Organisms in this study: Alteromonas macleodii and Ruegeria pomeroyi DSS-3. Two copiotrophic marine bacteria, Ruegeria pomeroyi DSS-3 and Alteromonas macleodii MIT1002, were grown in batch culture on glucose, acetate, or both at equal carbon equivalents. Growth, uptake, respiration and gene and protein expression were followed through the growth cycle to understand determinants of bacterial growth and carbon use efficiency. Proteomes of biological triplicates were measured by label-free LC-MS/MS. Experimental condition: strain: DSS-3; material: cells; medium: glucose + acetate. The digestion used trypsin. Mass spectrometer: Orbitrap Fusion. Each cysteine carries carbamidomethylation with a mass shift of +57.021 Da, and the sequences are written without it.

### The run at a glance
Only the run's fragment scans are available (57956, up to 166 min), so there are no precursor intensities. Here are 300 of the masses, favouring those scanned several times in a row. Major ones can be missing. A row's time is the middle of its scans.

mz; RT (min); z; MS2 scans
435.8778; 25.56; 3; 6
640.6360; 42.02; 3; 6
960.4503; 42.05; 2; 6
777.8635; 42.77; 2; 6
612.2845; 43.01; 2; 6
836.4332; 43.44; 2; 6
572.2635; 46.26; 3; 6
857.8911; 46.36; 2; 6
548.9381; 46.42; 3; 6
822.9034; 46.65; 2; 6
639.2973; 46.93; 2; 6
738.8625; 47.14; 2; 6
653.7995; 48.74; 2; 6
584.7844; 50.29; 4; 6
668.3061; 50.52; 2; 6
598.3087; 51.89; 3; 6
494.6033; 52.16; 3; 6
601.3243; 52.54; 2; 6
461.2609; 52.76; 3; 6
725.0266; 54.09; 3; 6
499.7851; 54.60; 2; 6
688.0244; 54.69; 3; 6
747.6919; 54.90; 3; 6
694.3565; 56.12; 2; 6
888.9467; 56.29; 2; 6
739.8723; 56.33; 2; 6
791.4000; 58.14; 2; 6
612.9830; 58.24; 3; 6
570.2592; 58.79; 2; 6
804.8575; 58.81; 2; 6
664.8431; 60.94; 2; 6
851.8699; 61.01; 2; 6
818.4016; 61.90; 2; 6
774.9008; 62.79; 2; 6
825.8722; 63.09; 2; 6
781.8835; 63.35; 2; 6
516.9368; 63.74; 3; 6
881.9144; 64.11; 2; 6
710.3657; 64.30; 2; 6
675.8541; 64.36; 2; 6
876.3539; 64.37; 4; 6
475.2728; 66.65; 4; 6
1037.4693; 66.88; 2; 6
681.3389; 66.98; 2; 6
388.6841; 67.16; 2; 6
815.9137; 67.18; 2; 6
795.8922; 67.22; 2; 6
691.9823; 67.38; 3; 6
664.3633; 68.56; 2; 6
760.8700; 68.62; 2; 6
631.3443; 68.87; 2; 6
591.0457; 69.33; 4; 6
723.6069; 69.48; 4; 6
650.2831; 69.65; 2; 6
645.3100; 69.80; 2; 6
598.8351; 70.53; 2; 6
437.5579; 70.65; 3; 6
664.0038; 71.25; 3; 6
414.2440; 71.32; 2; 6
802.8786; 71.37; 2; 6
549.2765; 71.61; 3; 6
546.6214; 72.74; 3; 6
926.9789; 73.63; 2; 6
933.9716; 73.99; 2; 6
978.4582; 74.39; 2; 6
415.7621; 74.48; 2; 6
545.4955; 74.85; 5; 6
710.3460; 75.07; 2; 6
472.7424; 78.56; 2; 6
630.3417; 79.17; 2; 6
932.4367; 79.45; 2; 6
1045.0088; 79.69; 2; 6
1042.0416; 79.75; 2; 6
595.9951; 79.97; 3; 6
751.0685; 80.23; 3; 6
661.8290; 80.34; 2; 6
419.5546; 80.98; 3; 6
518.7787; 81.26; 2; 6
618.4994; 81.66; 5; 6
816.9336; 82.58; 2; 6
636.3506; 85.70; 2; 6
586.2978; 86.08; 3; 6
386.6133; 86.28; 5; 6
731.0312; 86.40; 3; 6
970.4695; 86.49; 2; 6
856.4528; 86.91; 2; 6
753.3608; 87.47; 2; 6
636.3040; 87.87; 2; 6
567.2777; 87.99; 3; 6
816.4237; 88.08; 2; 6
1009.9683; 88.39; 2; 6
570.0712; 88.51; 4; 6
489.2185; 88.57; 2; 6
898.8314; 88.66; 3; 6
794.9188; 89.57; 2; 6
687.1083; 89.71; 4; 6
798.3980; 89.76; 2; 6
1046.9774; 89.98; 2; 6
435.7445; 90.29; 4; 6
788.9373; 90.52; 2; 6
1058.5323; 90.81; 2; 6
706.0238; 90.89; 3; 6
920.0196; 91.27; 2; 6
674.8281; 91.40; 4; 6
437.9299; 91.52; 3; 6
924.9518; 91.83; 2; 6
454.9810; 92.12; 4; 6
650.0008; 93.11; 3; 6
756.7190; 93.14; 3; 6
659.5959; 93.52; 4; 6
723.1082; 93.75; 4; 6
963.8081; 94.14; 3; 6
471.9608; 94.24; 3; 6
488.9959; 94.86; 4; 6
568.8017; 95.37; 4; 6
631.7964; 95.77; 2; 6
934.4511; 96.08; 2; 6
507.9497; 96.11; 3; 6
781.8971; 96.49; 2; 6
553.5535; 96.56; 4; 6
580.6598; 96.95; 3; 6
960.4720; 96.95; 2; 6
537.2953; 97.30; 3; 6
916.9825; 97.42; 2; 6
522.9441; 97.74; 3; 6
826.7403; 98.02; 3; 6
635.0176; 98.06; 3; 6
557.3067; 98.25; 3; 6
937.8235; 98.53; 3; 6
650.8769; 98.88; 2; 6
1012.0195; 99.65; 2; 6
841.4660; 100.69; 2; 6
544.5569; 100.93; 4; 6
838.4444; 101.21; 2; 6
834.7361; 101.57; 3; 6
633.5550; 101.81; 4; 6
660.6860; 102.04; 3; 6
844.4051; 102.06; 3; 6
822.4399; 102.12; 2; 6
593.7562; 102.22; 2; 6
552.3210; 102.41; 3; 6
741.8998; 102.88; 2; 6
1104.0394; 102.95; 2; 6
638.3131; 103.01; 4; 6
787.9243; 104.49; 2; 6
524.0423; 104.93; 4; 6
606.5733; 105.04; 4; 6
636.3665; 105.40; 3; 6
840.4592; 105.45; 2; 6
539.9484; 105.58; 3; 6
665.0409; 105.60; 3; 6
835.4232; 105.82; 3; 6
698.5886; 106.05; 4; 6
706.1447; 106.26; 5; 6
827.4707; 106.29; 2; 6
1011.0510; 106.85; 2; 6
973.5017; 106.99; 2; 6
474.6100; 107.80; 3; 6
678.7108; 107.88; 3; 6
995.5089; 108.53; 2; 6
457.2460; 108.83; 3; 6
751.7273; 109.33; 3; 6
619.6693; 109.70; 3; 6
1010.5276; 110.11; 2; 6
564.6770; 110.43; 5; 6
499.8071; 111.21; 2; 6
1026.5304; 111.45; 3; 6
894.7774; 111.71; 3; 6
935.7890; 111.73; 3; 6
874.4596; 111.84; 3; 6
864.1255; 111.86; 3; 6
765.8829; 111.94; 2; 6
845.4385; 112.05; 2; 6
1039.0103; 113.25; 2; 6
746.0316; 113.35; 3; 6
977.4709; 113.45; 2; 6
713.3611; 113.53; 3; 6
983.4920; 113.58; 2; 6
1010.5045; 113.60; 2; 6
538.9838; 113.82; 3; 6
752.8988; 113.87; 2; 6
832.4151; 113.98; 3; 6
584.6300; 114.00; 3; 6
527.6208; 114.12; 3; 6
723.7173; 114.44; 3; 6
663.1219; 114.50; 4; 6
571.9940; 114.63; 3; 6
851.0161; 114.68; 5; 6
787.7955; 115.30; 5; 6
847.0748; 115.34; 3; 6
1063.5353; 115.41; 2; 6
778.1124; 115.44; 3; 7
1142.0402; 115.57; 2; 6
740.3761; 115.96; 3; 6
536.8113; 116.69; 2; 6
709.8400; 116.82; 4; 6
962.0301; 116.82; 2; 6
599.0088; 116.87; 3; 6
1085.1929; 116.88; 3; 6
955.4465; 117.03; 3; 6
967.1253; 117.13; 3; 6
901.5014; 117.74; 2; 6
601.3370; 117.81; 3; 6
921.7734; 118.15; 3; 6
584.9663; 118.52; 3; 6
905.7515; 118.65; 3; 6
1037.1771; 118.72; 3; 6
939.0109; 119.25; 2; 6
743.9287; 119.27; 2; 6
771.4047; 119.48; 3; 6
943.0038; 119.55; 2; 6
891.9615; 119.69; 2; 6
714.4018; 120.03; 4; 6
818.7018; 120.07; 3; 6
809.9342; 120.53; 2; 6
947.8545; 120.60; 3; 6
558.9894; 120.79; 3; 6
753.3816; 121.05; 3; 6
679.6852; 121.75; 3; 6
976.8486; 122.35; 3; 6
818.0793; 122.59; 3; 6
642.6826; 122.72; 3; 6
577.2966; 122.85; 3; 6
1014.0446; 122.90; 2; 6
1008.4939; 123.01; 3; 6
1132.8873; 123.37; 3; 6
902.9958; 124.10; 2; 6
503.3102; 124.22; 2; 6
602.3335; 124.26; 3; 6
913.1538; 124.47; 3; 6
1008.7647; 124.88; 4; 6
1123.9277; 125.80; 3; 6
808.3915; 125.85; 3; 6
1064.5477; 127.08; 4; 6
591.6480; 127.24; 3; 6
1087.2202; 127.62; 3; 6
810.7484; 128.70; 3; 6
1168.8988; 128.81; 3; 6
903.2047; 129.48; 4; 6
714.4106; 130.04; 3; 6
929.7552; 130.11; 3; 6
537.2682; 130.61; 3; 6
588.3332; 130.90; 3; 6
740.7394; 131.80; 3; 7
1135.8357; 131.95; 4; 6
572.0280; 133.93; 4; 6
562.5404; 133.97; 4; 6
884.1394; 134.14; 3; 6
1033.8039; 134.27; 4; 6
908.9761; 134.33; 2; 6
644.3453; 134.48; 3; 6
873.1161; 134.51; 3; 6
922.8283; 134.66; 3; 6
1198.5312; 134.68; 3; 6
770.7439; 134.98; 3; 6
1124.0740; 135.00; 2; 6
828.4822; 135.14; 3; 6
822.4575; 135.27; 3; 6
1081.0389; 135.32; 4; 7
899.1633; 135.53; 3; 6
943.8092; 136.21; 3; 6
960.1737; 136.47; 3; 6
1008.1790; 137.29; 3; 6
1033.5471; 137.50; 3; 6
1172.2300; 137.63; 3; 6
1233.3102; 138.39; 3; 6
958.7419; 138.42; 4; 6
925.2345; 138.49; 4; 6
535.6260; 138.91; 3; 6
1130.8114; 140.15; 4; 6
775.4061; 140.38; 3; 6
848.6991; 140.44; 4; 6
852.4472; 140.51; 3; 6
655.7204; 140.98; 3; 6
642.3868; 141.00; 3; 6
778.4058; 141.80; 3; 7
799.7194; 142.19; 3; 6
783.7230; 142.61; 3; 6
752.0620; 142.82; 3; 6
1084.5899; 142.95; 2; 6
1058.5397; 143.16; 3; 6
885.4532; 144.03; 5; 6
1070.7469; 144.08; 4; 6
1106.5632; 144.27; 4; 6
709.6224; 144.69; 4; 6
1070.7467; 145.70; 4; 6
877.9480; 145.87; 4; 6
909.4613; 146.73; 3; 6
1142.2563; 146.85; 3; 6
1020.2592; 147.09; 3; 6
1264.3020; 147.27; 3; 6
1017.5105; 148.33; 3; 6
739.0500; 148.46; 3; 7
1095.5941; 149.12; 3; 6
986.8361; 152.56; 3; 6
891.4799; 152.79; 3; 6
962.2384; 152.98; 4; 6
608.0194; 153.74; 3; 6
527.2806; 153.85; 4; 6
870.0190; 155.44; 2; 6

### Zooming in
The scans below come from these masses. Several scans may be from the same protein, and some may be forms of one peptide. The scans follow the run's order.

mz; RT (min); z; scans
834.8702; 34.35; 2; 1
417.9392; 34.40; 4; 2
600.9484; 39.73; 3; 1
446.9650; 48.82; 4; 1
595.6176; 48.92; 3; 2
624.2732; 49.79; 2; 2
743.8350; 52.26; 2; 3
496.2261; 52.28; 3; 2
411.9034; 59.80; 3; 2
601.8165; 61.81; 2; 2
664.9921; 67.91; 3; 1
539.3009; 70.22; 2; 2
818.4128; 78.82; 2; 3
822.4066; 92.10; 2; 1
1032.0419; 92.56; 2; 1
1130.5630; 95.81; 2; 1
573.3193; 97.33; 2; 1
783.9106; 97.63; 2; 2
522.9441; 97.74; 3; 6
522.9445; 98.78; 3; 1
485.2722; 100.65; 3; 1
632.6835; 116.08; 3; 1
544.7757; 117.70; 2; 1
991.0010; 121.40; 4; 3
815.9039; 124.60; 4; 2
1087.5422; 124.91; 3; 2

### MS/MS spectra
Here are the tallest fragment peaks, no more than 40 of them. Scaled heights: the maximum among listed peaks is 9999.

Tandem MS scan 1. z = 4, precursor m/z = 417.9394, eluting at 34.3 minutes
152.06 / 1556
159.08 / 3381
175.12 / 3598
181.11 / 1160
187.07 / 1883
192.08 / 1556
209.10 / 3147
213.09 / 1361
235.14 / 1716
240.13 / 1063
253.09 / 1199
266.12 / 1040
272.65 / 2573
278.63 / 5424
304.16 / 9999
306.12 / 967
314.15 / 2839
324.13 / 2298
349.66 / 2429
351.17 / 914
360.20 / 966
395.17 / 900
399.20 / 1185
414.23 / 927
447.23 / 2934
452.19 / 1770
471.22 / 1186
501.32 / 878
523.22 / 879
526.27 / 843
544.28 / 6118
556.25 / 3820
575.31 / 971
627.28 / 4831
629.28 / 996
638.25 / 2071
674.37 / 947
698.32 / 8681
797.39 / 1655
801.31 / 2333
Fragment annotation:
- 159.08: a2
- 175.12: y1
- 181.11: internal AH-CO
- 187.07: b2
- 209.10: internal AH
- 253.09: internal HD
- 266.12: internal HQ
- 278.63: y4²⁺
- 304.16: y2
- 314.15: y5²⁺
- 324.13: internal DAH
- 349.66: y6²⁺
- 395.17: b4
- 399.20: y7²⁺
- 452.19: internal DAHQ
- 471.22: y12³⁺
- 556.25: y4
- 627.28: y5
- 629.28: y11-NH3²⁺
- 698.32: y6
- 797.39: y7
Likeliest peptide: ADAHQGEYVAAHDER
Posterior probability: 99%

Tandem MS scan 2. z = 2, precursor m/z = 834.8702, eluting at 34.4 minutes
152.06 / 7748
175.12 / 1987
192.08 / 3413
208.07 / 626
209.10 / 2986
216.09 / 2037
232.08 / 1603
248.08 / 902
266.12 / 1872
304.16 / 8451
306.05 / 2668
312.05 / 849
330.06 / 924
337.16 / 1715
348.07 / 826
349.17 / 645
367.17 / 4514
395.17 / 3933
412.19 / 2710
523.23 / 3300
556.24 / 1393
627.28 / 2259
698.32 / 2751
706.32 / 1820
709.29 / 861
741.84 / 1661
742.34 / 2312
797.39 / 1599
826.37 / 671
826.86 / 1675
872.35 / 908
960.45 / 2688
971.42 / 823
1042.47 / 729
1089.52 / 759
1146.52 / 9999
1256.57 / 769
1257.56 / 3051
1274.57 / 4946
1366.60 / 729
Same neutral mass as scan 1, at another charge and at about the same time. The peaks in common include scan 1's b4, y1, y2, y4, y5, y6 and y7.
Fragment annotation:
- 175.12: y1
- 209.10: internal AH
- 266.12: internal HQ
- 304.16: y2
- 337.16: internal AHQ
- 367.17: a4
- 395.17: b4
- 523.23: b5
- 556.24: y4
- 627.28: y5
- 698.32: y6
- 706.32: y12²⁺
- 709.29: b7
- 741.84: y13²⁺
- 742.34: y13²⁺ isotope
- 797.39: y7
- 826.37: precursor-NH3²⁺
- 872.35: b8
- 960.45: y8
- 971.42: b9
- 1146.52: y10
- 1256.57: y11-H2O
- 1257.56: y11-NH3
- 1274.57: y11
Likeliest peptide: ADAHQGEYVAAHDER
Posterior probability: 99%

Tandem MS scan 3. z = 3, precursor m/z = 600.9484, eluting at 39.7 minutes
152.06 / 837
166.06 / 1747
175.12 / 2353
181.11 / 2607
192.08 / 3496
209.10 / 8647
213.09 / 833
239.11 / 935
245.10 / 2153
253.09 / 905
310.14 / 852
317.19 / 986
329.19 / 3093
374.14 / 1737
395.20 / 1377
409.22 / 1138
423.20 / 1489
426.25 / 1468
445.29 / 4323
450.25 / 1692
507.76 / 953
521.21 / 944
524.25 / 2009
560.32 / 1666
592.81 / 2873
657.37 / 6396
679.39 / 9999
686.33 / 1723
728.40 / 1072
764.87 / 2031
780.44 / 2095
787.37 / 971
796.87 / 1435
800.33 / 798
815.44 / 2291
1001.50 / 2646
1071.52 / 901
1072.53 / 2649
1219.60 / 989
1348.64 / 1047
Fragment annotation:
- 175.12: y1
- 181.11: a2
- 209.10: b2
- 213.09: internal PD
- 245.10: internal PM[Oxidation]
- 317.19: y3
- 329.19: y6²⁺
- 374.14: internal PM[Oxidation]E
- 445.29: y4
- 521.21: internal PM[Oxidation]EF
- 560.32: y5
- 657.37: y6
- 728.40: y7
- 764.87: y15-CH4SO²⁺
- 796.87: y15²⁺
- 815.44: y8
- 1001.50: y10
- 1072.53: y11
- 1219.60: y12
- 1348.64: y13
Likeliest peptide: AHPM[Oxidation]EFAGESAPDKAAR
Posterior probability: 99%
Likely interfering peptide: VADHTPGVPGPR (2+), giving b4 423.20, y4 426.25, b5 524.25, y7 679.39, y8 780.44

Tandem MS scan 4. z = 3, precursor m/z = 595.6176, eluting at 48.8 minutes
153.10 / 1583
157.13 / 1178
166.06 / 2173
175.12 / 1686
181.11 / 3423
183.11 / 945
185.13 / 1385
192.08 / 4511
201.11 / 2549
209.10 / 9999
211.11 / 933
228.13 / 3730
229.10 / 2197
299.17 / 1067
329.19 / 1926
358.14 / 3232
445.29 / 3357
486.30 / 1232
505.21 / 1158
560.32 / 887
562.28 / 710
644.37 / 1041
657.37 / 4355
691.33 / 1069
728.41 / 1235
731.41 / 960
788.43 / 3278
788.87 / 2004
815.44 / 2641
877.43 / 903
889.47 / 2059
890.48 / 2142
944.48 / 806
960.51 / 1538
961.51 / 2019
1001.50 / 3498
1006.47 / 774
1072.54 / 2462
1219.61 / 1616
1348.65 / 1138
Against scan 3, the neutral mass is about 15.99 Da lighter. Recurring here: that scan's y6, y6²⁺, y7, y8, y10, y11, y12 and y13. Shifted by that mass, divided by the ion's charge: scan 3's y15²⁺ to 788.87.
Fragment annotation:
- 175.12: y1
- 181.11: a2
- 201.11: internal PM-CO
- 209.10: b2
- 229.10: internal PM
- 329.19: y6²⁺
- 358.14: internal PME
- 445.29: y4
- 505.21: internal PMEF
- 560.32: y5
- 657.37: y6
- 728.41: y7
- 788.87: y15²⁺
- 815.44: y8
- 944.48: y9
- 1001.50: y10
- 1072.54: y11
- 1219.61: y12
- 1348.65: y13
Likeliest peptide: AHPMEFAGESAPDKAAR
Posterior probability: 99%
Likely interfering peptide: LNATGSGTPTIR (2+), giving b2 228.13, b3 299.17, y4 486.30, y6 644.37, y7 731.41, y8 788.43, y9 889.47, y10 960.51

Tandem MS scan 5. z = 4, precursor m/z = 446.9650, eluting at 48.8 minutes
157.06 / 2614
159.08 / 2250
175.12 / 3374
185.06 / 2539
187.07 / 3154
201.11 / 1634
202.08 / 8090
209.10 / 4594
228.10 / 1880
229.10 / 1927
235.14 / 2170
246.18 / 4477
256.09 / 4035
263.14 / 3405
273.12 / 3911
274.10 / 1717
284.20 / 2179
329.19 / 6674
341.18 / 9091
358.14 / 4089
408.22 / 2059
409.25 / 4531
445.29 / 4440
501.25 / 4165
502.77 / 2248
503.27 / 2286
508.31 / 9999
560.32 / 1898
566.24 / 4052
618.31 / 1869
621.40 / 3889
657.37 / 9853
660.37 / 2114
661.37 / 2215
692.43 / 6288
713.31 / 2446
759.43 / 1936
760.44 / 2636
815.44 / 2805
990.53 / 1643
The same neutral mass as scan 4, in a different charge state and at about the same time. The peaks in common include that scan's b2, y1, y4, y5, y6, y6²⁺ and y8.
Fragment annotation:
- 175.12: y1
- 209.10: b2
- 256.09: internal GES-H2O
- 274.10: internal GES
- 329.19: y6²⁺
- 341.18: internal PDK
- 358.14: internal PME
- 408.22: y8²⁺
- 445.29: y4
- 501.25: y10²⁺
- 560.32: y5
- 566.24: b5
- 657.37: y6
- 713.31: b6
- 815.44: y8
Likeliest peptide: AHPMEFAGESAPDKAAR
Posterior probability: 99%

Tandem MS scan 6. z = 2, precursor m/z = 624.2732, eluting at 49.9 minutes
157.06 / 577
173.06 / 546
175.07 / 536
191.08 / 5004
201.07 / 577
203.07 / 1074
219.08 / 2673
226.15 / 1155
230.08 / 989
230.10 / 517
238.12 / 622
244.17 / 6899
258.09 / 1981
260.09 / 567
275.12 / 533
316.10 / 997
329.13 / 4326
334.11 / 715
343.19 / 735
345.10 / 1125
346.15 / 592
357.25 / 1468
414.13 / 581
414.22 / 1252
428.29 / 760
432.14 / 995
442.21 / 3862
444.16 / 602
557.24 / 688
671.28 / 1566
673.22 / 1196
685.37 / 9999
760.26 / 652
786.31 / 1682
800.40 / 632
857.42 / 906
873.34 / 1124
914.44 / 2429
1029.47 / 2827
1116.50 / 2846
Fragment annotation:
- 173.06: internal DG
- 175.07: internal SD-CO
- 191.08: a2
- 201.07: b2-H2O
- 203.07: internal SD
- 219.08: b2
- 226.15: y2-H2O
- 230.08: internal DGG
- 230.10: internal PC-CO
- 244.17: y2
- 258.09: internal PC
- 260.09: internal SDG
- 316.10: b3-H2O
- 329.13: internal PCA
- 334.11: b3
- 343.19: y6²⁺
- 345.10: internal DGGD
- 357.25: y3
- 428.29: y4
- 442.21: internal PCAL
- 444.16: internal DPCA
- 685.37: y6
- 800.40: y7
- 857.42: y8
- 914.44: y9
- 1029.47: y10
- 1116.50: y11
Likeliest peptide: MSDGGDPCALPK
Posterior probability: 99%

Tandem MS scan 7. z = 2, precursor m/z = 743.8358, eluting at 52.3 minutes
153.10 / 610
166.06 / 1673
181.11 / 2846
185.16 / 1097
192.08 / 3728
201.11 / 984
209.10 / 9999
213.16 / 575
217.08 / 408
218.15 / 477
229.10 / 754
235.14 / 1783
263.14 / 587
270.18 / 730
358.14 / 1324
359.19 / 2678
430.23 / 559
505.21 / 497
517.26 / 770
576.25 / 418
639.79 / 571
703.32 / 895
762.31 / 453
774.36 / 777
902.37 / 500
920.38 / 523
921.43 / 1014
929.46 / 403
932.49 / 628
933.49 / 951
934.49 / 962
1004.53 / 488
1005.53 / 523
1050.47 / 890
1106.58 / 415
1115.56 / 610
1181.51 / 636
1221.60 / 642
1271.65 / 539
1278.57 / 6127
Against scan 5, the neutral mass is about 298.17 Da lighter. Recurring here: scan 5's b2. Shifted by that mass: that scan's y6 to 359.19 (y3 here), y8 to 517.26 (y5 here).
Fragment annotation:
- 181.11: a2
- 201.11: internal PM-CO
- 209.10: b2
- 217.08: internal ES
- 229.10: internal PM
- 358.14: internal PME
- 359.19: y3
- 430.23: y4
- 505.21: internal PMEF
- 517.26: y5
- 576.25: internal PMEFA
- 639.79: y12²⁺
- 703.32: y7
- 774.36: y8
- 921.43: y9
- 1050.47: y10
- 1181.51: y11
- 1278.57: y12
Likeliest peptide: AHPMEFAGESAPDK
Posterior probability: 99%

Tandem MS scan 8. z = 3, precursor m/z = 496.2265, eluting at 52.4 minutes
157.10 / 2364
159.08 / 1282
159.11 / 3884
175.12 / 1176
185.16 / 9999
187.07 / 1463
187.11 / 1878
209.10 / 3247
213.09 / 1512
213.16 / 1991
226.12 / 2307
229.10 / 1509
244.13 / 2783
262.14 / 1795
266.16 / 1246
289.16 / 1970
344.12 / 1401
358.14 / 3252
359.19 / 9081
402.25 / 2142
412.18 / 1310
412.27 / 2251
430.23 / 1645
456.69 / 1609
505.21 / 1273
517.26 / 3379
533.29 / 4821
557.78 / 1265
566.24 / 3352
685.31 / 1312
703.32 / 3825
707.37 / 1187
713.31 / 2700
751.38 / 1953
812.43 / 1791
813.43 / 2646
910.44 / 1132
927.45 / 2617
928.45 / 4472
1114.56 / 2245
The same neutral mass as scan 7, in a different charge state and at about the same time. The peaks in common include scan 7's b2, y3, y4, y5 and y7.
Fragment annotation:
- 209.10: b2
- 244.13: y2-H2O
- 262.14: y2
- 358.14: internal PME
- 359.19: y3
- 412.18: b8-H2O²⁺
- 430.23: y4
- 517.26: y5
- 566.24: b5
- 685.31: y7-H2O
- 703.32: y7
- 713.31: b6
Likeliest peptide: AHPMEFAGESAPDK
Posterior probability: 99%

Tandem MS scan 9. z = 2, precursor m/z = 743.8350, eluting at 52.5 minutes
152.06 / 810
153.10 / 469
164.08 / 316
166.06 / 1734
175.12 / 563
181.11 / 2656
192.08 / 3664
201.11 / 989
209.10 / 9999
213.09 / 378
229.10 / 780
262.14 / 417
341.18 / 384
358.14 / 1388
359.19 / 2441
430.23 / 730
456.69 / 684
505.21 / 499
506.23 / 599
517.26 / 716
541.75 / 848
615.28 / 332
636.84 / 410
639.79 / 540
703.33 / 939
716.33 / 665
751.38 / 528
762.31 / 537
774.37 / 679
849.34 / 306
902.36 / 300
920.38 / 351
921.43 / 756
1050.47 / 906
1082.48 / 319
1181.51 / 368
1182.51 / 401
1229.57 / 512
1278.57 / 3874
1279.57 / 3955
The same precursor as scan 7 and at about the same time. The peaks in common include that scan's y5, y7, y8, y9, y10, y11, y12 and y12²⁺.
Fragment annotation:
- 181.11: a2
- 201.11: internal PM-CO
- 209.10: b2
- 213.09: internal PD
- 229.10: internal PM
- 262.14: y2
- 341.18: y3-H2O
- 358.14: internal PME
- 359.19: y3
- 430.23: y4
- 505.21: internal PMEF
- 517.26: y5
- 639.79: y12²⁺
- 703.33: y7
- 774.37: y8
- 921.43: y9
- 1050.47: y10
- 1181.51: y11
- 1182.51: y11 isotope
- 1278.57: y12
- 1279.57: y12 isotope
Likeliest peptide: AHPMEFAGESAPDK
Posterior probability: 99%

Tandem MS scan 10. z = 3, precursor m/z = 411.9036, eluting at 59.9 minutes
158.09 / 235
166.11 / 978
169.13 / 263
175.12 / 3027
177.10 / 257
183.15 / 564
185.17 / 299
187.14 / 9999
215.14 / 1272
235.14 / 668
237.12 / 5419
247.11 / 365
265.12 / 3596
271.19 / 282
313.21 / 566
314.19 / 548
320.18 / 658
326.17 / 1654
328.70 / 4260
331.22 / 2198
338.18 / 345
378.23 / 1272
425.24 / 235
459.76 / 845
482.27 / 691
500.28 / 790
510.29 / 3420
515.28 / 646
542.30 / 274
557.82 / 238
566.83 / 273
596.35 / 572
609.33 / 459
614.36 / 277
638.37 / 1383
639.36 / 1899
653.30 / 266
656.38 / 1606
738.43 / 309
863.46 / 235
Fragment annotation:
- 158.09: y1-NH3
- 166.11: y2²⁺
- 175.12: y1
- 187.14: a2
- 215.14: b2
- 237.12: internal TY-CO
- 247.11: internal TY-H2O
- 265.12: internal TY
- 313.21: y2-H2O
- 314.19: y2-NH3
- 320.18: y5-NH3²⁺
- 326.17: internal PID
- 328.70: y5²⁺
- 331.22: y2
- 378.23: y6²⁺
- 425.24: internal VPID
- 459.76: y7²⁺
- 482.27: internal PIDR
- 510.29: y8²⁺
- 542.30: y4-NH3
- 557.82: y9-H2O²⁺
- 566.83: y9²⁺
- 638.37: y5-H2O
- 639.36: y5-NH3
- 656.38: y5
- 738.43: y6-NH3
Likeliest peptide: TLTYVPIDRR
Posterior probability: 99%

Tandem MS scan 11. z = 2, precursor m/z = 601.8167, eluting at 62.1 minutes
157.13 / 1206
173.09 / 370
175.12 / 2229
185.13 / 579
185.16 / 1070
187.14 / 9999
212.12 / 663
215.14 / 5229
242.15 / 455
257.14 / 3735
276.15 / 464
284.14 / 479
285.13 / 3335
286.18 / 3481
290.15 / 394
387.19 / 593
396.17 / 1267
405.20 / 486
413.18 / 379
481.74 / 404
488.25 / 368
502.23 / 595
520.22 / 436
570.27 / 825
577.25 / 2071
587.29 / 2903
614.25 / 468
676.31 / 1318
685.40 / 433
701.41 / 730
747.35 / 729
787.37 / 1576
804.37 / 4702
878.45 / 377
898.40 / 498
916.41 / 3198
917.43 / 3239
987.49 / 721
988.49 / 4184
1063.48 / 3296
Fragment annotation:
- 157.13: internal IA-CO
- 185.13: internal IA
- 187.14: a2
- 215.14: b2
- 242.15: internal AIG
- 276.15: y2
- 286.18: b3
- 387.19: y3-H2O
- 405.20: y3
- 520.22: y4
- 577.25: y5
- 676.31: y6
- 747.35: y7
- 804.37: y8
- 988.49: y10
Likeliest peptide: TIAIGAVGDEEK
Posterior probability: 99%
Likely interfering peptide: HFEAEPWER (2+), giving y1 175.12, b2 285.13, y4 587.29, b5 614.25, y6 787.37, y7 916.41, y8 1063.48

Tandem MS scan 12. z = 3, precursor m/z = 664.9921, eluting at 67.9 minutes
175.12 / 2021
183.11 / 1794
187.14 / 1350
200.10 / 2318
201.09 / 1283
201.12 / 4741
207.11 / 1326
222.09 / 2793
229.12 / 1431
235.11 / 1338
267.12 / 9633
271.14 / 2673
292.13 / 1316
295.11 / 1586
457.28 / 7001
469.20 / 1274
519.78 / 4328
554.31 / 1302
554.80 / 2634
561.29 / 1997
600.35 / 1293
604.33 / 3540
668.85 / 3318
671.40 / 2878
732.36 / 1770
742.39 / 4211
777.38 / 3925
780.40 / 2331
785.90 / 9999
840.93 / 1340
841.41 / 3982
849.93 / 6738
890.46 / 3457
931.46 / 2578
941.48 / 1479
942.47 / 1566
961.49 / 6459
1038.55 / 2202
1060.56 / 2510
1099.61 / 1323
Fragment annotation:
- 175.12: y1
- 183.11: internal VT-H2O
- 201.12: internal VT
- 207.11: internal SF-CO
- 229.12: internal EV
- 235.11: internal SF
- 267.12: a2
- 292.13: internal YQ
- 295.11: b2
- 554.31: y5
- 554.80: y10²⁺
- 604.33: y11²⁺
- 668.85: y12²⁺
- 742.39: y13²⁺
- 780.40: y7
- 785.90: y14²⁺
- 840.93: y15-H2O²⁺
- 841.41: y15-NH3²⁺
- 849.93: y15²⁺
- 931.46: y16²⁺
Likeliest peptide: MYQSFEVTARPEQGPPR
Posterior probability: 99%

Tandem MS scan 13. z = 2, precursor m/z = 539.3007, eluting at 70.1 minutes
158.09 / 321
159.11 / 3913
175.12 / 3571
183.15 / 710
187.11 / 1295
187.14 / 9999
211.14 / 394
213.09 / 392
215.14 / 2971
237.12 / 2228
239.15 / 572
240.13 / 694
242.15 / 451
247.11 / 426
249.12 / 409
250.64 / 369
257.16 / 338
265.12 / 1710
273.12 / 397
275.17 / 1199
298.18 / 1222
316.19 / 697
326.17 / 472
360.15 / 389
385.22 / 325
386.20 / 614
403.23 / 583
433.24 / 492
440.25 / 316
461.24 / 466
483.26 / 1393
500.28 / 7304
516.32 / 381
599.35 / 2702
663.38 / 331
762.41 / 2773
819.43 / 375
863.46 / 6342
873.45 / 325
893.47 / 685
Compared with scan 10, the neutral mass is about 156.10 Da lighter. The peaks in common include that scan's b2 and y1. Shifted by that mass, divided by the ion's charge: scan 10's y5 to 500.28 (y4 here), y5²⁺ to 250.64 (y4²⁺ here).
Fragment annotation:
- 158.09: y1-NH3
- 175.12: y1
- 183.15: internal PI-CO
- 187.14: a2
- 211.14: internal PI
- 215.14: b2
- 237.12: internal TY-CO
- 247.11: internal TY-H2O
- 250.64: y4²⁺
- 265.12: internal TY
- 273.12: y2-NH3
- 298.18: b3-H2O
- 316.19: b3
- 326.17: internal PID
- 385.22: y3-H2O
- 386.20: y3-NH3
- 403.23: y3
- 461.24: b4-H2O
- 483.26: y4-NH3
- 500.28: y4
- 599.35: y5
- 762.41: y6
- 863.46: y7
Likeliest peptide: TLTYVPIDR
Posterior probability: 99%

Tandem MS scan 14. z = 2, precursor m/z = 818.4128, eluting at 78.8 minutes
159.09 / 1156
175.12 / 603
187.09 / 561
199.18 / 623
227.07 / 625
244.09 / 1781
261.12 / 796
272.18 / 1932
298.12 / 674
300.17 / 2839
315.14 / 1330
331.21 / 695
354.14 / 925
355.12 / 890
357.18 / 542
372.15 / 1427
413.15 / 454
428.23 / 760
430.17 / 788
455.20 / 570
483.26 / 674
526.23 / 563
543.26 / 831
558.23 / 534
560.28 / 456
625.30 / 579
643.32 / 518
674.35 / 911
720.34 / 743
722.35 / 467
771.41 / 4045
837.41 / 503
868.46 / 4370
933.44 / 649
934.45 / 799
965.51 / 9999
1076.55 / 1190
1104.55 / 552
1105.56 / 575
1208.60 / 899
Fragment annotation:
- 159.09: Imm-W
- 244.09: internal QD
- 272.18: a2
- 300.17: b2
- 315.14: internal WQ
- 372.15: internal QDQ
- 428.23: b3
- 430.17: internal WQD
- 455.20: internal PPME
- 483.26: y9²⁺
- 526.23: b4-NH3
- 543.26: b4
- 558.23: internal WQDQ
- 625.30: internal PPMEAV
- 674.35: y6
- 771.41: y7
- 868.46: y8
- 965.51: y9
- 1076.55: y10-NH3
- 1208.60: y11
Likeliest peptide: IWQDQPPPPMEAVK
Posterior probability: 99%

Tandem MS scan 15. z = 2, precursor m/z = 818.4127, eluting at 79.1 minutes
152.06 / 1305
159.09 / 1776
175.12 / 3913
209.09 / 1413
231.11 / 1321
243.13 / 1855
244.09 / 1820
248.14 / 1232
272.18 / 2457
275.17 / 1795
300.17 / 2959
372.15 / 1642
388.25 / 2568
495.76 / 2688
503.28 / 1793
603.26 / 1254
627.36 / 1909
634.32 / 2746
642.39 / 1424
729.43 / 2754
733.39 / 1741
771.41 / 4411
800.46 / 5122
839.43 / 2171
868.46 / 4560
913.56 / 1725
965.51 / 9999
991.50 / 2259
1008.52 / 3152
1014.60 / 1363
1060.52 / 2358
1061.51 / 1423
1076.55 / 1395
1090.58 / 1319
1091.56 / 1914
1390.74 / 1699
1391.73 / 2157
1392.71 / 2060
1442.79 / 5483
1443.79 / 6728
The same precursor as scan 14 and at about the same time. Shared peaks include that scan's b2, y7, y8 and y9.
Fragment annotation:
- 159.09: Imm-W
- 272.18: a2
- 300.17: b2
- 372.15: internal QDQ
- 771.41: y7
- 868.46: y8
- 965.51: y9
- 1076.55: y10-NH3
Likeliest peptide: IWQDQPPPPMEAVK
Posterior probability: 90%

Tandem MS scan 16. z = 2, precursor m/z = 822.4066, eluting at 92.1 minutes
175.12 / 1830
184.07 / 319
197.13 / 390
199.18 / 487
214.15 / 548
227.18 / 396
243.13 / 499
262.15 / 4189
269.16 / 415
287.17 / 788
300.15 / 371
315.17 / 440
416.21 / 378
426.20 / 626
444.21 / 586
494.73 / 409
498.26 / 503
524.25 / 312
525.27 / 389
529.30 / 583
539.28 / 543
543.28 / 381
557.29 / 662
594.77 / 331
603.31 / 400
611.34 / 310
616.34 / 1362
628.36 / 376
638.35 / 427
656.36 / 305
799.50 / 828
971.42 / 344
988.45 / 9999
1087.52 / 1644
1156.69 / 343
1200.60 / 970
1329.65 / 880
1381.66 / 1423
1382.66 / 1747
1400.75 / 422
Fragment annotation:
- 175.12: y1
- 184.07: b3-H2O
- 197.13: internal VP
- 243.13: internal IE
- 287.17: a4
- 300.15: internal GIE
- 315.17: b4
- 416.21: a5
- 426.20: b5-H2O
- 444.21: b5
- 494.73: y8²⁺
- 529.30: a6
- 539.28: b6-H2O
- 557.29: b6
- 616.34: y5
- 628.36: a7
- 638.35: b7-H2O
- 656.36: b7
- 971.42: y8-NH3
- 988.45: y8
- 1087.52: y9
- 1200.60: y10
- 1329.65: y11
Likeliest peptide: GSGIELVPCDNLVDR
Posterior probability: 90%

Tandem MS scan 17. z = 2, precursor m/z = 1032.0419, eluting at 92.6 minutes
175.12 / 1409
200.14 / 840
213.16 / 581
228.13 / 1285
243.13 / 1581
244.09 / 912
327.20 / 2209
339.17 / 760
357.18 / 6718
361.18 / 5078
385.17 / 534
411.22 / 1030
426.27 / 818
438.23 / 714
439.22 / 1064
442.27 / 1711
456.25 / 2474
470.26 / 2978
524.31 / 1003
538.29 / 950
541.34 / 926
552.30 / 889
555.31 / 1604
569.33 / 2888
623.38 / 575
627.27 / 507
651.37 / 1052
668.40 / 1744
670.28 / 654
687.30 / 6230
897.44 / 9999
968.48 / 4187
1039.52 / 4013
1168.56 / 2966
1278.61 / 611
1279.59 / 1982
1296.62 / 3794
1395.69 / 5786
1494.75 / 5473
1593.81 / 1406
Fragment annotation:
- 175.12: y1
- 200.14: internal NL-CO
- 213.16: internal LV
- 228.13: internal NL
- 243.13: b2
- 244.09: internal EN
- 327.20: internal NLV
- 339.17: b3-H2O
- 357.18: b3
- 361.18: y3
- 426.27: internal NLVV
- 442.27: a4
- 456.25: internal ENLV
- 470.26: b4
- 541.34: a5
- 552.30: b5-NH3
- 569.33: b5
- 651.37: b6-NH3
- 668.40: b6
- 670.28: y7-NH3
- 687.30: y7
- 897.44: y9
- 968.48: y10
- 1039.52: y11
- 1168.56: y12
- 1278.61: y13-H2O
- 1279.59: y13-NH3
- 1296.62: y13
- 1395.69: y14
- 1494.75: y15
- 1593.81: y16
Likeliest peptide: IENLVVVQEAAPLPGGDGER
Posterior probability: 99%

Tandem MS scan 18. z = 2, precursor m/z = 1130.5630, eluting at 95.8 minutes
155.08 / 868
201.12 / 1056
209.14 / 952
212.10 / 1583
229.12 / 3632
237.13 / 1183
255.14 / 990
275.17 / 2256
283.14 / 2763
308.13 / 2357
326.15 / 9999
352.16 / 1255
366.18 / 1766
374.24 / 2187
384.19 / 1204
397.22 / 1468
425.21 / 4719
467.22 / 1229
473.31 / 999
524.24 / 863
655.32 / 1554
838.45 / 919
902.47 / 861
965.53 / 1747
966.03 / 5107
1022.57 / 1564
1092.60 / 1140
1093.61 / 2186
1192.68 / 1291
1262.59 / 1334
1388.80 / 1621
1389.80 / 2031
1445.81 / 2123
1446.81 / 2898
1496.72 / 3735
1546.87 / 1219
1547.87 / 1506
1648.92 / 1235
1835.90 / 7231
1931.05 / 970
Fragment annotation:
- 308.13: b3-H2O
- 326.15: b3
- 397.22: a4
- 425.21: b4
- 655.32: y5
- 1496.72: y13
- 1835.90: y16
Likeliest peptide: TSHVPLEPGMILSNEPGYYR
Posterior probability: 60%

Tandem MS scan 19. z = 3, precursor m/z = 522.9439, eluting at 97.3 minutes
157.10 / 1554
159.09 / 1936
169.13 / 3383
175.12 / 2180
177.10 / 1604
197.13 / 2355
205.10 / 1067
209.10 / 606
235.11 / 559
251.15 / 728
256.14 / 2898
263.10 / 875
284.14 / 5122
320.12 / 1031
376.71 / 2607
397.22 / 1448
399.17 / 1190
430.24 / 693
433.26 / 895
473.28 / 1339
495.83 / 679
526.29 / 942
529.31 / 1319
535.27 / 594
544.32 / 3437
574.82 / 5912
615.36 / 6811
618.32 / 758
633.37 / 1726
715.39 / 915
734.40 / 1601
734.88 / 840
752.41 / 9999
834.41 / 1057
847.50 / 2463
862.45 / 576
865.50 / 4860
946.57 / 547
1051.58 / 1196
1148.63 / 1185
Fragment annotation:
- 157.10: b2
- 159.09: Imm-W
- 175.12: y1
- 177.10: internal GF-CO
- 205.10: internal GF
- 209.10: internal HA
- 235.11: internal FD-CO
- 251.15: internal LH
- 256.14: internal PW-CO
- 263.10: internal FD
- 284.14: internal PW
- 320.12: internal GFD
- 376.71: y7²⁺
- 397.22: internal PWL
- 399.17: internal DPW
- 433.26: y8²⁺
- 473.28: y4
- 526.29: y9²⁺
- 544.32: y5
- 574.82: y10²⁺
- 615.36: y6
- 752.41: y7
- 865.50: y8
- 1051.58: y9
- 1148.63: y10
Likeliest peptide: VGFDPWLHAAGQIR
Posterior probability: 99%

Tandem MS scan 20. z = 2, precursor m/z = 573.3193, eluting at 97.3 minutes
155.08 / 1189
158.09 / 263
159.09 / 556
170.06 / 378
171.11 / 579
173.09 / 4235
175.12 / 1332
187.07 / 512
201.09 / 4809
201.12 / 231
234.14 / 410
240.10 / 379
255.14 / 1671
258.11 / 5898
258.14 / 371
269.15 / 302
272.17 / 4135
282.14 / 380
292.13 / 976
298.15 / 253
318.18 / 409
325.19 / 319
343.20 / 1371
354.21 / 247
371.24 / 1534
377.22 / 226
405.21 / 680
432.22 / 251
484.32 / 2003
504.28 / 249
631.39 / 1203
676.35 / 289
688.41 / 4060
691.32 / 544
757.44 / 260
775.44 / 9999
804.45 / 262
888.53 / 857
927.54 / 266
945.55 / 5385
Fragment annotation:
- 158.09: y1-NH3
- 171.11: internal GL
- 173.09: a2
- 175.12: y1
- 187.07: internal EG
- 201.09: b2
- 201.12: internal LS
- 240.10: b3-H2O
- 255.14: y2-NH3
- 258.11: b3
- 258.14: internal GLS
- 272.17: y2
- 292.13: internal SGF
- 318.18: internal GFL
- 354.21: y3-NH3
- 371.24: y3
- 405.21: internal LSGF
- 484.32: y4
- 631.39: y5
- 688.41: y6
- 775.44: y7
- 888.53: y8
- 927.54: y9-H2O
- 945.55: y9
Likeliest peptide: AEGLSGFLVPR
Posterior probability: 99%

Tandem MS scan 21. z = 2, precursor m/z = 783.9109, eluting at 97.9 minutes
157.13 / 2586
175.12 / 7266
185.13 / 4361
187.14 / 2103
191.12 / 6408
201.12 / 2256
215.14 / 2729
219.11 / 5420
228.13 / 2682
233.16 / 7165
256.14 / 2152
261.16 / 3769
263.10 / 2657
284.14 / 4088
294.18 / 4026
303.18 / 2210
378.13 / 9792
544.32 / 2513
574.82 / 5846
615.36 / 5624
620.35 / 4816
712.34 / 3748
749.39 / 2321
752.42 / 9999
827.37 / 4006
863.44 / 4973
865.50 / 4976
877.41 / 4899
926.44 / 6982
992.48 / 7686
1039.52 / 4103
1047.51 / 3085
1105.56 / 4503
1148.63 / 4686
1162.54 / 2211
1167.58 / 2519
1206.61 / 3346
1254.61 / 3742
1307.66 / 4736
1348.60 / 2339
The same neutral mass as scan 19, in a different charge state. Recurring here: that scan's y1, y5, y6, y7, y8, y10 and y10²⁺.
Fragment annotation:
- 175.12: y1
- 544.32: y5
- 574.82: y10²⁺
- 615.36: y6
- 752.42: y7
- 865.50: y8
- 1148.63: y10
Likeliest peptide: VGFDPWLHAAGQIR
Posterior probability: 90%
Likely interfering peptide: LFTTLENEGFIQR (2+), giving b2 261.16, y2 303.18, y5 620.35, y6 749.39, y7 863.44, y8 992.48, y9 1105.56, y10 1206.61, y11 1307.66

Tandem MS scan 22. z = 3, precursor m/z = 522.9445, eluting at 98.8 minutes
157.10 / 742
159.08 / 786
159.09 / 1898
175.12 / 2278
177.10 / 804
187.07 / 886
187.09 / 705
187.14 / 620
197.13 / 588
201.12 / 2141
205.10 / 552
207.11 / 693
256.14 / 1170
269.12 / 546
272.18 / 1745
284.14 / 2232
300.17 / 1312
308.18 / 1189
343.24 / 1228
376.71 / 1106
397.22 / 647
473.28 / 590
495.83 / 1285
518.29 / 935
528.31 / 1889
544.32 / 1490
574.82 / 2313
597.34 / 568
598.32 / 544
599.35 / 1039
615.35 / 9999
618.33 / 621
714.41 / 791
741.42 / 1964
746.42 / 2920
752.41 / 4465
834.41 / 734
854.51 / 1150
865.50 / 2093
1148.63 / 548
The same precursor as scan 19. The peaks in common include that scan's y1, y4, y5, y7, y7²⁺, y8, y10 and y10²⁺.
Fragment annotation:
- 157.10: b2
- 159.09: Imm-W
- 175.12: y1
- 177.10: internal GF-CO
- 205.10: internal GF
- 256.14: internal PW-CO
- 272.18: internal WL-CO
- 284.14: internal PW
- 300.17: internal WL
- 376.71: y7²⁺
- 397.22: internal PWL
- 473.28: y4
- 544.32: y5
- 574.82: y10²⁺
- 598.32: y6-NH3
- 752.41: y7
- 865.50: y8
- 1148.63: y10
Likeliest peptide: VGFDPWLHAAGQIR
Posterior probability: 99%
Likely interfering peptide: KNLSLGQLVPTLER (3+), giving y4 518.29, y5 615.35, y6 714.41, b7 741.42, b8 854.51

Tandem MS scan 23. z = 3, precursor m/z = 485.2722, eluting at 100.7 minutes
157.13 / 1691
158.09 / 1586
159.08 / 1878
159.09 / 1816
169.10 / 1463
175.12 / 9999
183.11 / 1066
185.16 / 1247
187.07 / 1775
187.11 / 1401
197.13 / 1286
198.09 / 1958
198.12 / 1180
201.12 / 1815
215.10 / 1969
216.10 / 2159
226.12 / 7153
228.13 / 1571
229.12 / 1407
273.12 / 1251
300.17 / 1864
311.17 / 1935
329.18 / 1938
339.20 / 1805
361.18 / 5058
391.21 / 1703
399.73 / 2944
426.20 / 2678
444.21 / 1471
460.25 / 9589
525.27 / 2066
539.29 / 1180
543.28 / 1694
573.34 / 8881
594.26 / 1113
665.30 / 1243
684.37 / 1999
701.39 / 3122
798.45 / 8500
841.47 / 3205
Fragment annotation:
- 158.09: y1-NH3
- 159.08: internal AD-CO
- 175.12: y1
- 187.07: internal AD
- 187.11: a2
- 198.09: internal NT-H2O
- 198.12: internal PQ-CO
- 201.12: internal DL-CO
- 215.10: b2
- 216.10: internal NT
- 226.12: internal PQ
- 228.13: internal LN
- 229.12: internal DL
- 273.12: y2-NH3
- 311.17: internal LNT-H2O
- 329.18: internal LNT
- 339.20: internal LPQ
- 361.18: y3
- 391.21: y7-NH3²⁺
- 399.73: y7²⁺
- 444.21: internal DLNT
- 460.25: y4
- 525.27: b5-H2O
- 543.28: b5
- 573.34: y5
- 684.37: y6-NH3
- 701.39: y6
- 798.45: y7
Likeliest peptide: VDLNTLPQIVADR
Posterior probability: 99%

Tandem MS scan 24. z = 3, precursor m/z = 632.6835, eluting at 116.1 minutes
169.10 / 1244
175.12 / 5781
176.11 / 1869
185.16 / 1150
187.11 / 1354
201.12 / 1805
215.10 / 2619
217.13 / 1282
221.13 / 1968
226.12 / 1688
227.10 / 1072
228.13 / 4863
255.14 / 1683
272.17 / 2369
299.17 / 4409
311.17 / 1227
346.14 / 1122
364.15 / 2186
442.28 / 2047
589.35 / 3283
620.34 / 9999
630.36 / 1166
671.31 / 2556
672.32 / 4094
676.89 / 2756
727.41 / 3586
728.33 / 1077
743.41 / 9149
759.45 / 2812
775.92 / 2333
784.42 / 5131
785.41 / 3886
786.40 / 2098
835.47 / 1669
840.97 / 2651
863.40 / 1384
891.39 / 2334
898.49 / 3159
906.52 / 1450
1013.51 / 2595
Fragment annotation:
- 175.12: y1
- 187.11: a2
- 215.10: b2
- 620.34: y11²⁺
- 676.89: y12²⁺
- 727.41: y13²⁺
- 775.92: y14-NH3²⁺
- 784.42: y14²⁺
- 840.97: y15²⁺
- 898.49: y16²⁺
Likeliest peptide: VDLNTLPQIVADRLGDR selected as M+1
Posterior probability: 90%

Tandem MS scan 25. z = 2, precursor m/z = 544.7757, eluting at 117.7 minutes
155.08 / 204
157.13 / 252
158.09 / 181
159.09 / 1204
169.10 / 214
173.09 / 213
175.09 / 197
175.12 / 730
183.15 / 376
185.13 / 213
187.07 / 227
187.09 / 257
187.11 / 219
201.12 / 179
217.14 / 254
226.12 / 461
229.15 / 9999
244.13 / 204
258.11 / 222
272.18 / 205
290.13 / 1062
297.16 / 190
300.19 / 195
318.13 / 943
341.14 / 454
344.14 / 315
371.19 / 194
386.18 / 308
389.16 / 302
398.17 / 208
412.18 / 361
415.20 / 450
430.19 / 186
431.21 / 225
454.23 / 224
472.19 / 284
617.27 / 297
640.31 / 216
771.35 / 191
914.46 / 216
Fragment annotation:
- 155.08: internal AT-H2O
- 159.09: Imm-W
- 169.10: internal AP
- 173.09: internal AT
- 187.07: internal DA
- 226.12: internal AAT-H2O
- 229.15: y2
- 244.13: internal AAT
- 258.11: internal DAA
- 290.13: a2
- 300.19: y3
- 318.13: b2
- 371.19: internal LDAA
- 415.20: internal WLD
- 431.21: b3
- 617.27: b5
- 771.35: b7-H2O
Likeliest peptide: MWLDAATAPL
Posterior probability: 99%

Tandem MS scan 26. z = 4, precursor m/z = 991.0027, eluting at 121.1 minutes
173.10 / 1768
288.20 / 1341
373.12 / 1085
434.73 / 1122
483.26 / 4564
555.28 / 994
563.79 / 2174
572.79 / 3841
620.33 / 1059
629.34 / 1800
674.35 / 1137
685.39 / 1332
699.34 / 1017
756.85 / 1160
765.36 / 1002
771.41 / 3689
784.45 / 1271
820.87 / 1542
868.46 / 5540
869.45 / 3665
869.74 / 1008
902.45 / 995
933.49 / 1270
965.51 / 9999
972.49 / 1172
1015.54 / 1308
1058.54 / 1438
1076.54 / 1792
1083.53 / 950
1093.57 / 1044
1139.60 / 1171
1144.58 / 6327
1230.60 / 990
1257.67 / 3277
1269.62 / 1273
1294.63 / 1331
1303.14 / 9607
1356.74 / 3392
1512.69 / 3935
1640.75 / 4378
Relative to scan 14, the neutral mass is about 2325.17 Da heavier. Recurring here: that scan's y6, y7, y8, y9 and y9²⁺.
Fragment annotation:
- 373.12: internal PCD
- 434.73: y8²⁺
- 483.26: y9²⁺
- 555.28: b6-H2O
- 563.79: b12-H2O²⁺
- 572.79: b12²⁺
- 620.33: b13-H2O²⁺
- 629.34: b13²⁺
- 674.35: y6
- 771.41: y7
- 868.46: y8
- 902.45: b10
- 965.51: y9
- 1015.54: b11
- 1076.54: y10-NH3
- 1093.57: y10
- 1144.58: b12
- 1257.67: b13
- 1303.14: y22²⁺
- 1356.74: b14
Likeliest peptide: TATGELKGSGIELVPCDNLVDRIWQDQPPPPMEAVK
Posterior probability: 90%

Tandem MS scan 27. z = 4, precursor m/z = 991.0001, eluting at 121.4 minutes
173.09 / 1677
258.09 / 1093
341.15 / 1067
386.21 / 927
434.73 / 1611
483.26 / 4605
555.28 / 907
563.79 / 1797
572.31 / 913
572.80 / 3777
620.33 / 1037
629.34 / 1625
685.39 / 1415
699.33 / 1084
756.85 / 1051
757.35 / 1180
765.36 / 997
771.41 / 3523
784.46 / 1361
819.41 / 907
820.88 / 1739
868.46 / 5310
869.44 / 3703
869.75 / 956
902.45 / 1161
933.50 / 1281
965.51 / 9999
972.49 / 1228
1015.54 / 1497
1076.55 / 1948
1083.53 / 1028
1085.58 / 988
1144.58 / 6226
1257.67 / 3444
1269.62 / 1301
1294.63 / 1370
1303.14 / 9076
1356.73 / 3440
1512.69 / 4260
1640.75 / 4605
Same precursor as scan 26 and at about the same time. Shared peaks include scan 26's b13²⁺, b14, y7, y8, y8²⁺, y9, y9²⁺ and y22²⁺.
Fragment annotation:
- 173.09: b2
- 258.09: internal PC
- 341.15: internal DQP
- 386.21: y7²⁺
- 434.73: y8²⁺
- 483.26: y9²⁺
- 555.28: b6-H2O
- 563.79: b12-H2O²⁺
- 572.80: b12²⁺
- 620.33: b13-H2O²⁺
- 629.34: b13²⁺
- 771.41: y7
- 868.46: y8
- 902.45: b10
- 965.51: y9
- 1015.54: b11
- 1076.55: y10-NH3
- 1144.58: b12
- 1257.67: b13
- 1294.63: y22-NH3²⁺
- 1303.14: y22²⁺
- 1356.73: b14
Likeliest peptide: TATGELKGSGIELVPCDNLVDRIWQDQPPPPMEAVK
Posterior probability: 90%

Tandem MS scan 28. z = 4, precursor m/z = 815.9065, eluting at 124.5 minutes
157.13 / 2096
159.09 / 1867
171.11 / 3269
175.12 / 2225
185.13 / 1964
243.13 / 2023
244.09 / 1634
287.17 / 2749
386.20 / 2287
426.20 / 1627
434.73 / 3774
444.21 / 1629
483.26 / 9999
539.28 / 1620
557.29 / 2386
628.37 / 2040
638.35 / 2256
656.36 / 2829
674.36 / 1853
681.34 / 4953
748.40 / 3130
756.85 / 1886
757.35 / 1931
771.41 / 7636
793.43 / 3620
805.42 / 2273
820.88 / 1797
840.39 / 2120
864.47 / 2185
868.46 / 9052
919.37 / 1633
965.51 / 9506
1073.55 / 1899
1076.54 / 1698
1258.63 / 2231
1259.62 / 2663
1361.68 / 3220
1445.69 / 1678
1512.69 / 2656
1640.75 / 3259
Compared with scan 27, this peptide measures about 700.37 Da lighter. Shared peaks include that scan's y7, y7²⁺, y8, y8²⁺, y9 and y9²⁺. Moved by the same mass: that scan's b12 to 444.21 (b5 here), b13 to 557.29 (b6 here), b14 to 656.36 (b7 here).
Fragment annotation:
- 159.09: Imm-W
- 171.11: internal GI
- 243.13: internal IE
- 244.09: internal QD
- 386.20: y7²⁺
- 426.20: b5-H2O
- 434.73: y8²⁺
- 444.21: b5
- 483.26: y9²⁺
- 539.28: b6-H2O
- 557.29: b6
- 628.37: a7
- 638.35: b7-H2O
- 656.36: b7
- 674.36: y6
- 771.41: y7
- 868.46: y8
- 965.51: y9
- 1076.54: y10-NH3
Likeliest peptide: GSGIELVPCDNLVDRIWQDQPPPPMEAVK
Posterior probability: 90%

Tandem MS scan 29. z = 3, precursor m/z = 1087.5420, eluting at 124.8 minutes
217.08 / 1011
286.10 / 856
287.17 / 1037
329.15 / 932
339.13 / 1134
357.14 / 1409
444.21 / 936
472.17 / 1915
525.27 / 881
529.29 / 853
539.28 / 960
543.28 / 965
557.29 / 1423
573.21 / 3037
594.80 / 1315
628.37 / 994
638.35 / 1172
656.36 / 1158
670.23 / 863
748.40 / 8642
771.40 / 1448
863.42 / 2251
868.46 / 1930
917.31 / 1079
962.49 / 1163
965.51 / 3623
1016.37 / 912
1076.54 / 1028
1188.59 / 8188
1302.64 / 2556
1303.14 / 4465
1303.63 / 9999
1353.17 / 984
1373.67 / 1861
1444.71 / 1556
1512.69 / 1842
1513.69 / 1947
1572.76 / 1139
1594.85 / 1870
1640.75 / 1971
The same neutral mass as scan 28, in a different charge state and at about the same time. The peaks in common include that scan's b5, b6, b7, y7, y8 and y9.
Fragment annotation:
- 444.21: b5
- 529.29: a6
- 539.28: b6-H2O
- 557.29: b6
- 628.37: a7
- 638.35: b7-H2O
- 656.36: b7
- 771.40: y7
- 868.46: y8
- 965.51: y9
- 1076.54: y10-NH3
- 1303.14: y22²⁺
- 1303.63: y22²⁺ isotope
Likeliest peptide: GSGIELVPCDNLVDRIWQDQPPPPMEAVK
Posterior probability: 60%

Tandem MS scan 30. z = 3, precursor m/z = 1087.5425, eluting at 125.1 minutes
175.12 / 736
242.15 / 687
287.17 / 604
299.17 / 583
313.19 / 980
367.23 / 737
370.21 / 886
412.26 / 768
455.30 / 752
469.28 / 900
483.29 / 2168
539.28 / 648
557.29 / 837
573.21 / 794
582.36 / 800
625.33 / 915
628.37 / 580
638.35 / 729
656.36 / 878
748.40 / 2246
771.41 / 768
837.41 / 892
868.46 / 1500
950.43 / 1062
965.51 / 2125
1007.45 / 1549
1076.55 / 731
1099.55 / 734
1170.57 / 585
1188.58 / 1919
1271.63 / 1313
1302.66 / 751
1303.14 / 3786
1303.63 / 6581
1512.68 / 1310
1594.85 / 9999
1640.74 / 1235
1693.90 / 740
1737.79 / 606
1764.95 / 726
Same neutral mass as scan 28, at another charge. The peaks in common include scan 28's b6, b7, y7, y8 and y9.
Fragment annotation:
- 539.28: b6-H2O
- 557.29: b6
- 628.37: a7
- 638.35: b7-H2O
- 656.36: b7
- 771.41: y7
- 868.46: y8
- 965.51: y9
- 1076.55: y10-NH3
- 1303.14: y22²⁺
- 1303.63: y22²⁺ isotope
Likeliest peptide: GSGIELVPCDNLVDRIWQDQPPPPMEAVK
Posterior probability: 60%

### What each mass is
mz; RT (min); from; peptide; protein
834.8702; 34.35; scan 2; ADAHQGEYVAAHDER; Metallopeptidase, family M24 (Q5LPJ1)
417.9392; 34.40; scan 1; ADAHQGEYVAAHDER; Metallopeptidase, family M24 (Q5LPJ1)
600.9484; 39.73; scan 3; AHPM[Oxidation]EFAGESAPDKAAR; Metallopeptidase, family M24 (Q5LPJ1)
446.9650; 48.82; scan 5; AHPMEFAGESAPDKAAR; Metallopeptidase, family M24 (Q5LPJ1)
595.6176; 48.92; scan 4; AHPMEFAGESAPDKAAR; Metallopeptidase, family M24 (Q5LPJ1)
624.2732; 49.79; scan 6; MSDGGDPCALPK; Metallopeptidase, family M24 (Q5LPJ1)
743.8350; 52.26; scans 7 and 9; AHPMEFAGESAPDK; Metallopeptidase, family M24 (Q5LPJ1)
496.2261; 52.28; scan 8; AHPMEFAGESAPDK; Metallopeptidase, family M24 (Q5LPJ1)
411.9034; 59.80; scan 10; TLTYVPIDRR; Metallopeptidase, family M24 (Q5LPJ1)
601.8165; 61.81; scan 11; TIAIGAVGDEEK; Metallopeptidase, family M24 (Q5LPJ1)
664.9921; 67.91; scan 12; MYQSFEVTARPEQGPPR; Metallopeptidase, family M24 (Q5LPJ1)
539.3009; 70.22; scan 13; TLTYVPIDR; Metallopeptidase, family M24 (Q5LPJ1)
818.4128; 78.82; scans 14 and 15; IWQDQPPPPMEAVK; Metallopeptidase, family M24 (Q5LPJ1)
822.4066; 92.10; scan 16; GSGIELVPCDNLVDR; Metallopeptidase, family M24 (Q5LPJ1)
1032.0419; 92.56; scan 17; IENLVVVQEAAPLPGGDGER; Metallopeptidase, family M24 (Q5LPJ1)
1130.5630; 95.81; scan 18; TSHVPLEPGMILSNEPGYYR (uncertain); Metallopeptidase, family M24 (Q5LPJ1), if the peptide is right
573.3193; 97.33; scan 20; AEGLSGFLVPR; Metallopeptidase, family M24 (Q5LPJ1)
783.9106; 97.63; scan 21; VGFDPWLHAAGQIR; Metallopeptidase, family M24 (Q5LPJ1)
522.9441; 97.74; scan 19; VGFDPWLHAAGQIR; Metallopeptidase, family M24 (Q5LPJ1)
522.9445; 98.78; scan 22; VGFDPWLHAAGQIR; Metallopeptidase, family M24 (Q5LPJ1)
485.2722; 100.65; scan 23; VDLNTLPQIVADR; Metallopeptidase, family M24 (Q5LPJ1)
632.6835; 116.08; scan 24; VDLNTLPQIVADRLGDR selected as M+1; Metallopeptidase, family M24 (Q5LPJ1)
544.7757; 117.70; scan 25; MWLDAATAPL; Metallopeptidase, family M24 (Q5LPJ1)
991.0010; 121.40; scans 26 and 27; TATGELKGSGIELVPCDNLVDRIWQDQPPPPMEAVK; Metallopeptidase, family M24 (Q5LPJ1)
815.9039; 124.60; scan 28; GSGIELVPCDNLVDRIWQDQPPPPMEAVK; Metallopeptidase, family M24 (Q5LPJ1)
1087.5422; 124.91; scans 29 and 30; GSGIELVPCDNLVDRIWQDQPPPPMEAVK (uncertain); Metallopeptidase, family M24 (Q5LPJ1), if the peptide is right

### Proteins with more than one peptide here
- Scans 1, 2, 3, 4, 5, 6, 7, 8, 9, 10, 11, 12, 13, 14, 15, 16, 17, 19, 20, 21, 22, 23, 24, 25, 26, 27 and 28: 18 peptides of Metallopeptidase, family M24 (SPO2857, Q5LPJ1). These scans cover residues 1-17, 27-52, 117-183, 274-302, 412-423, 516-535, 542-551 and 587-596 of its 596 residues. Scans 18, 29 and 30 may belong here too.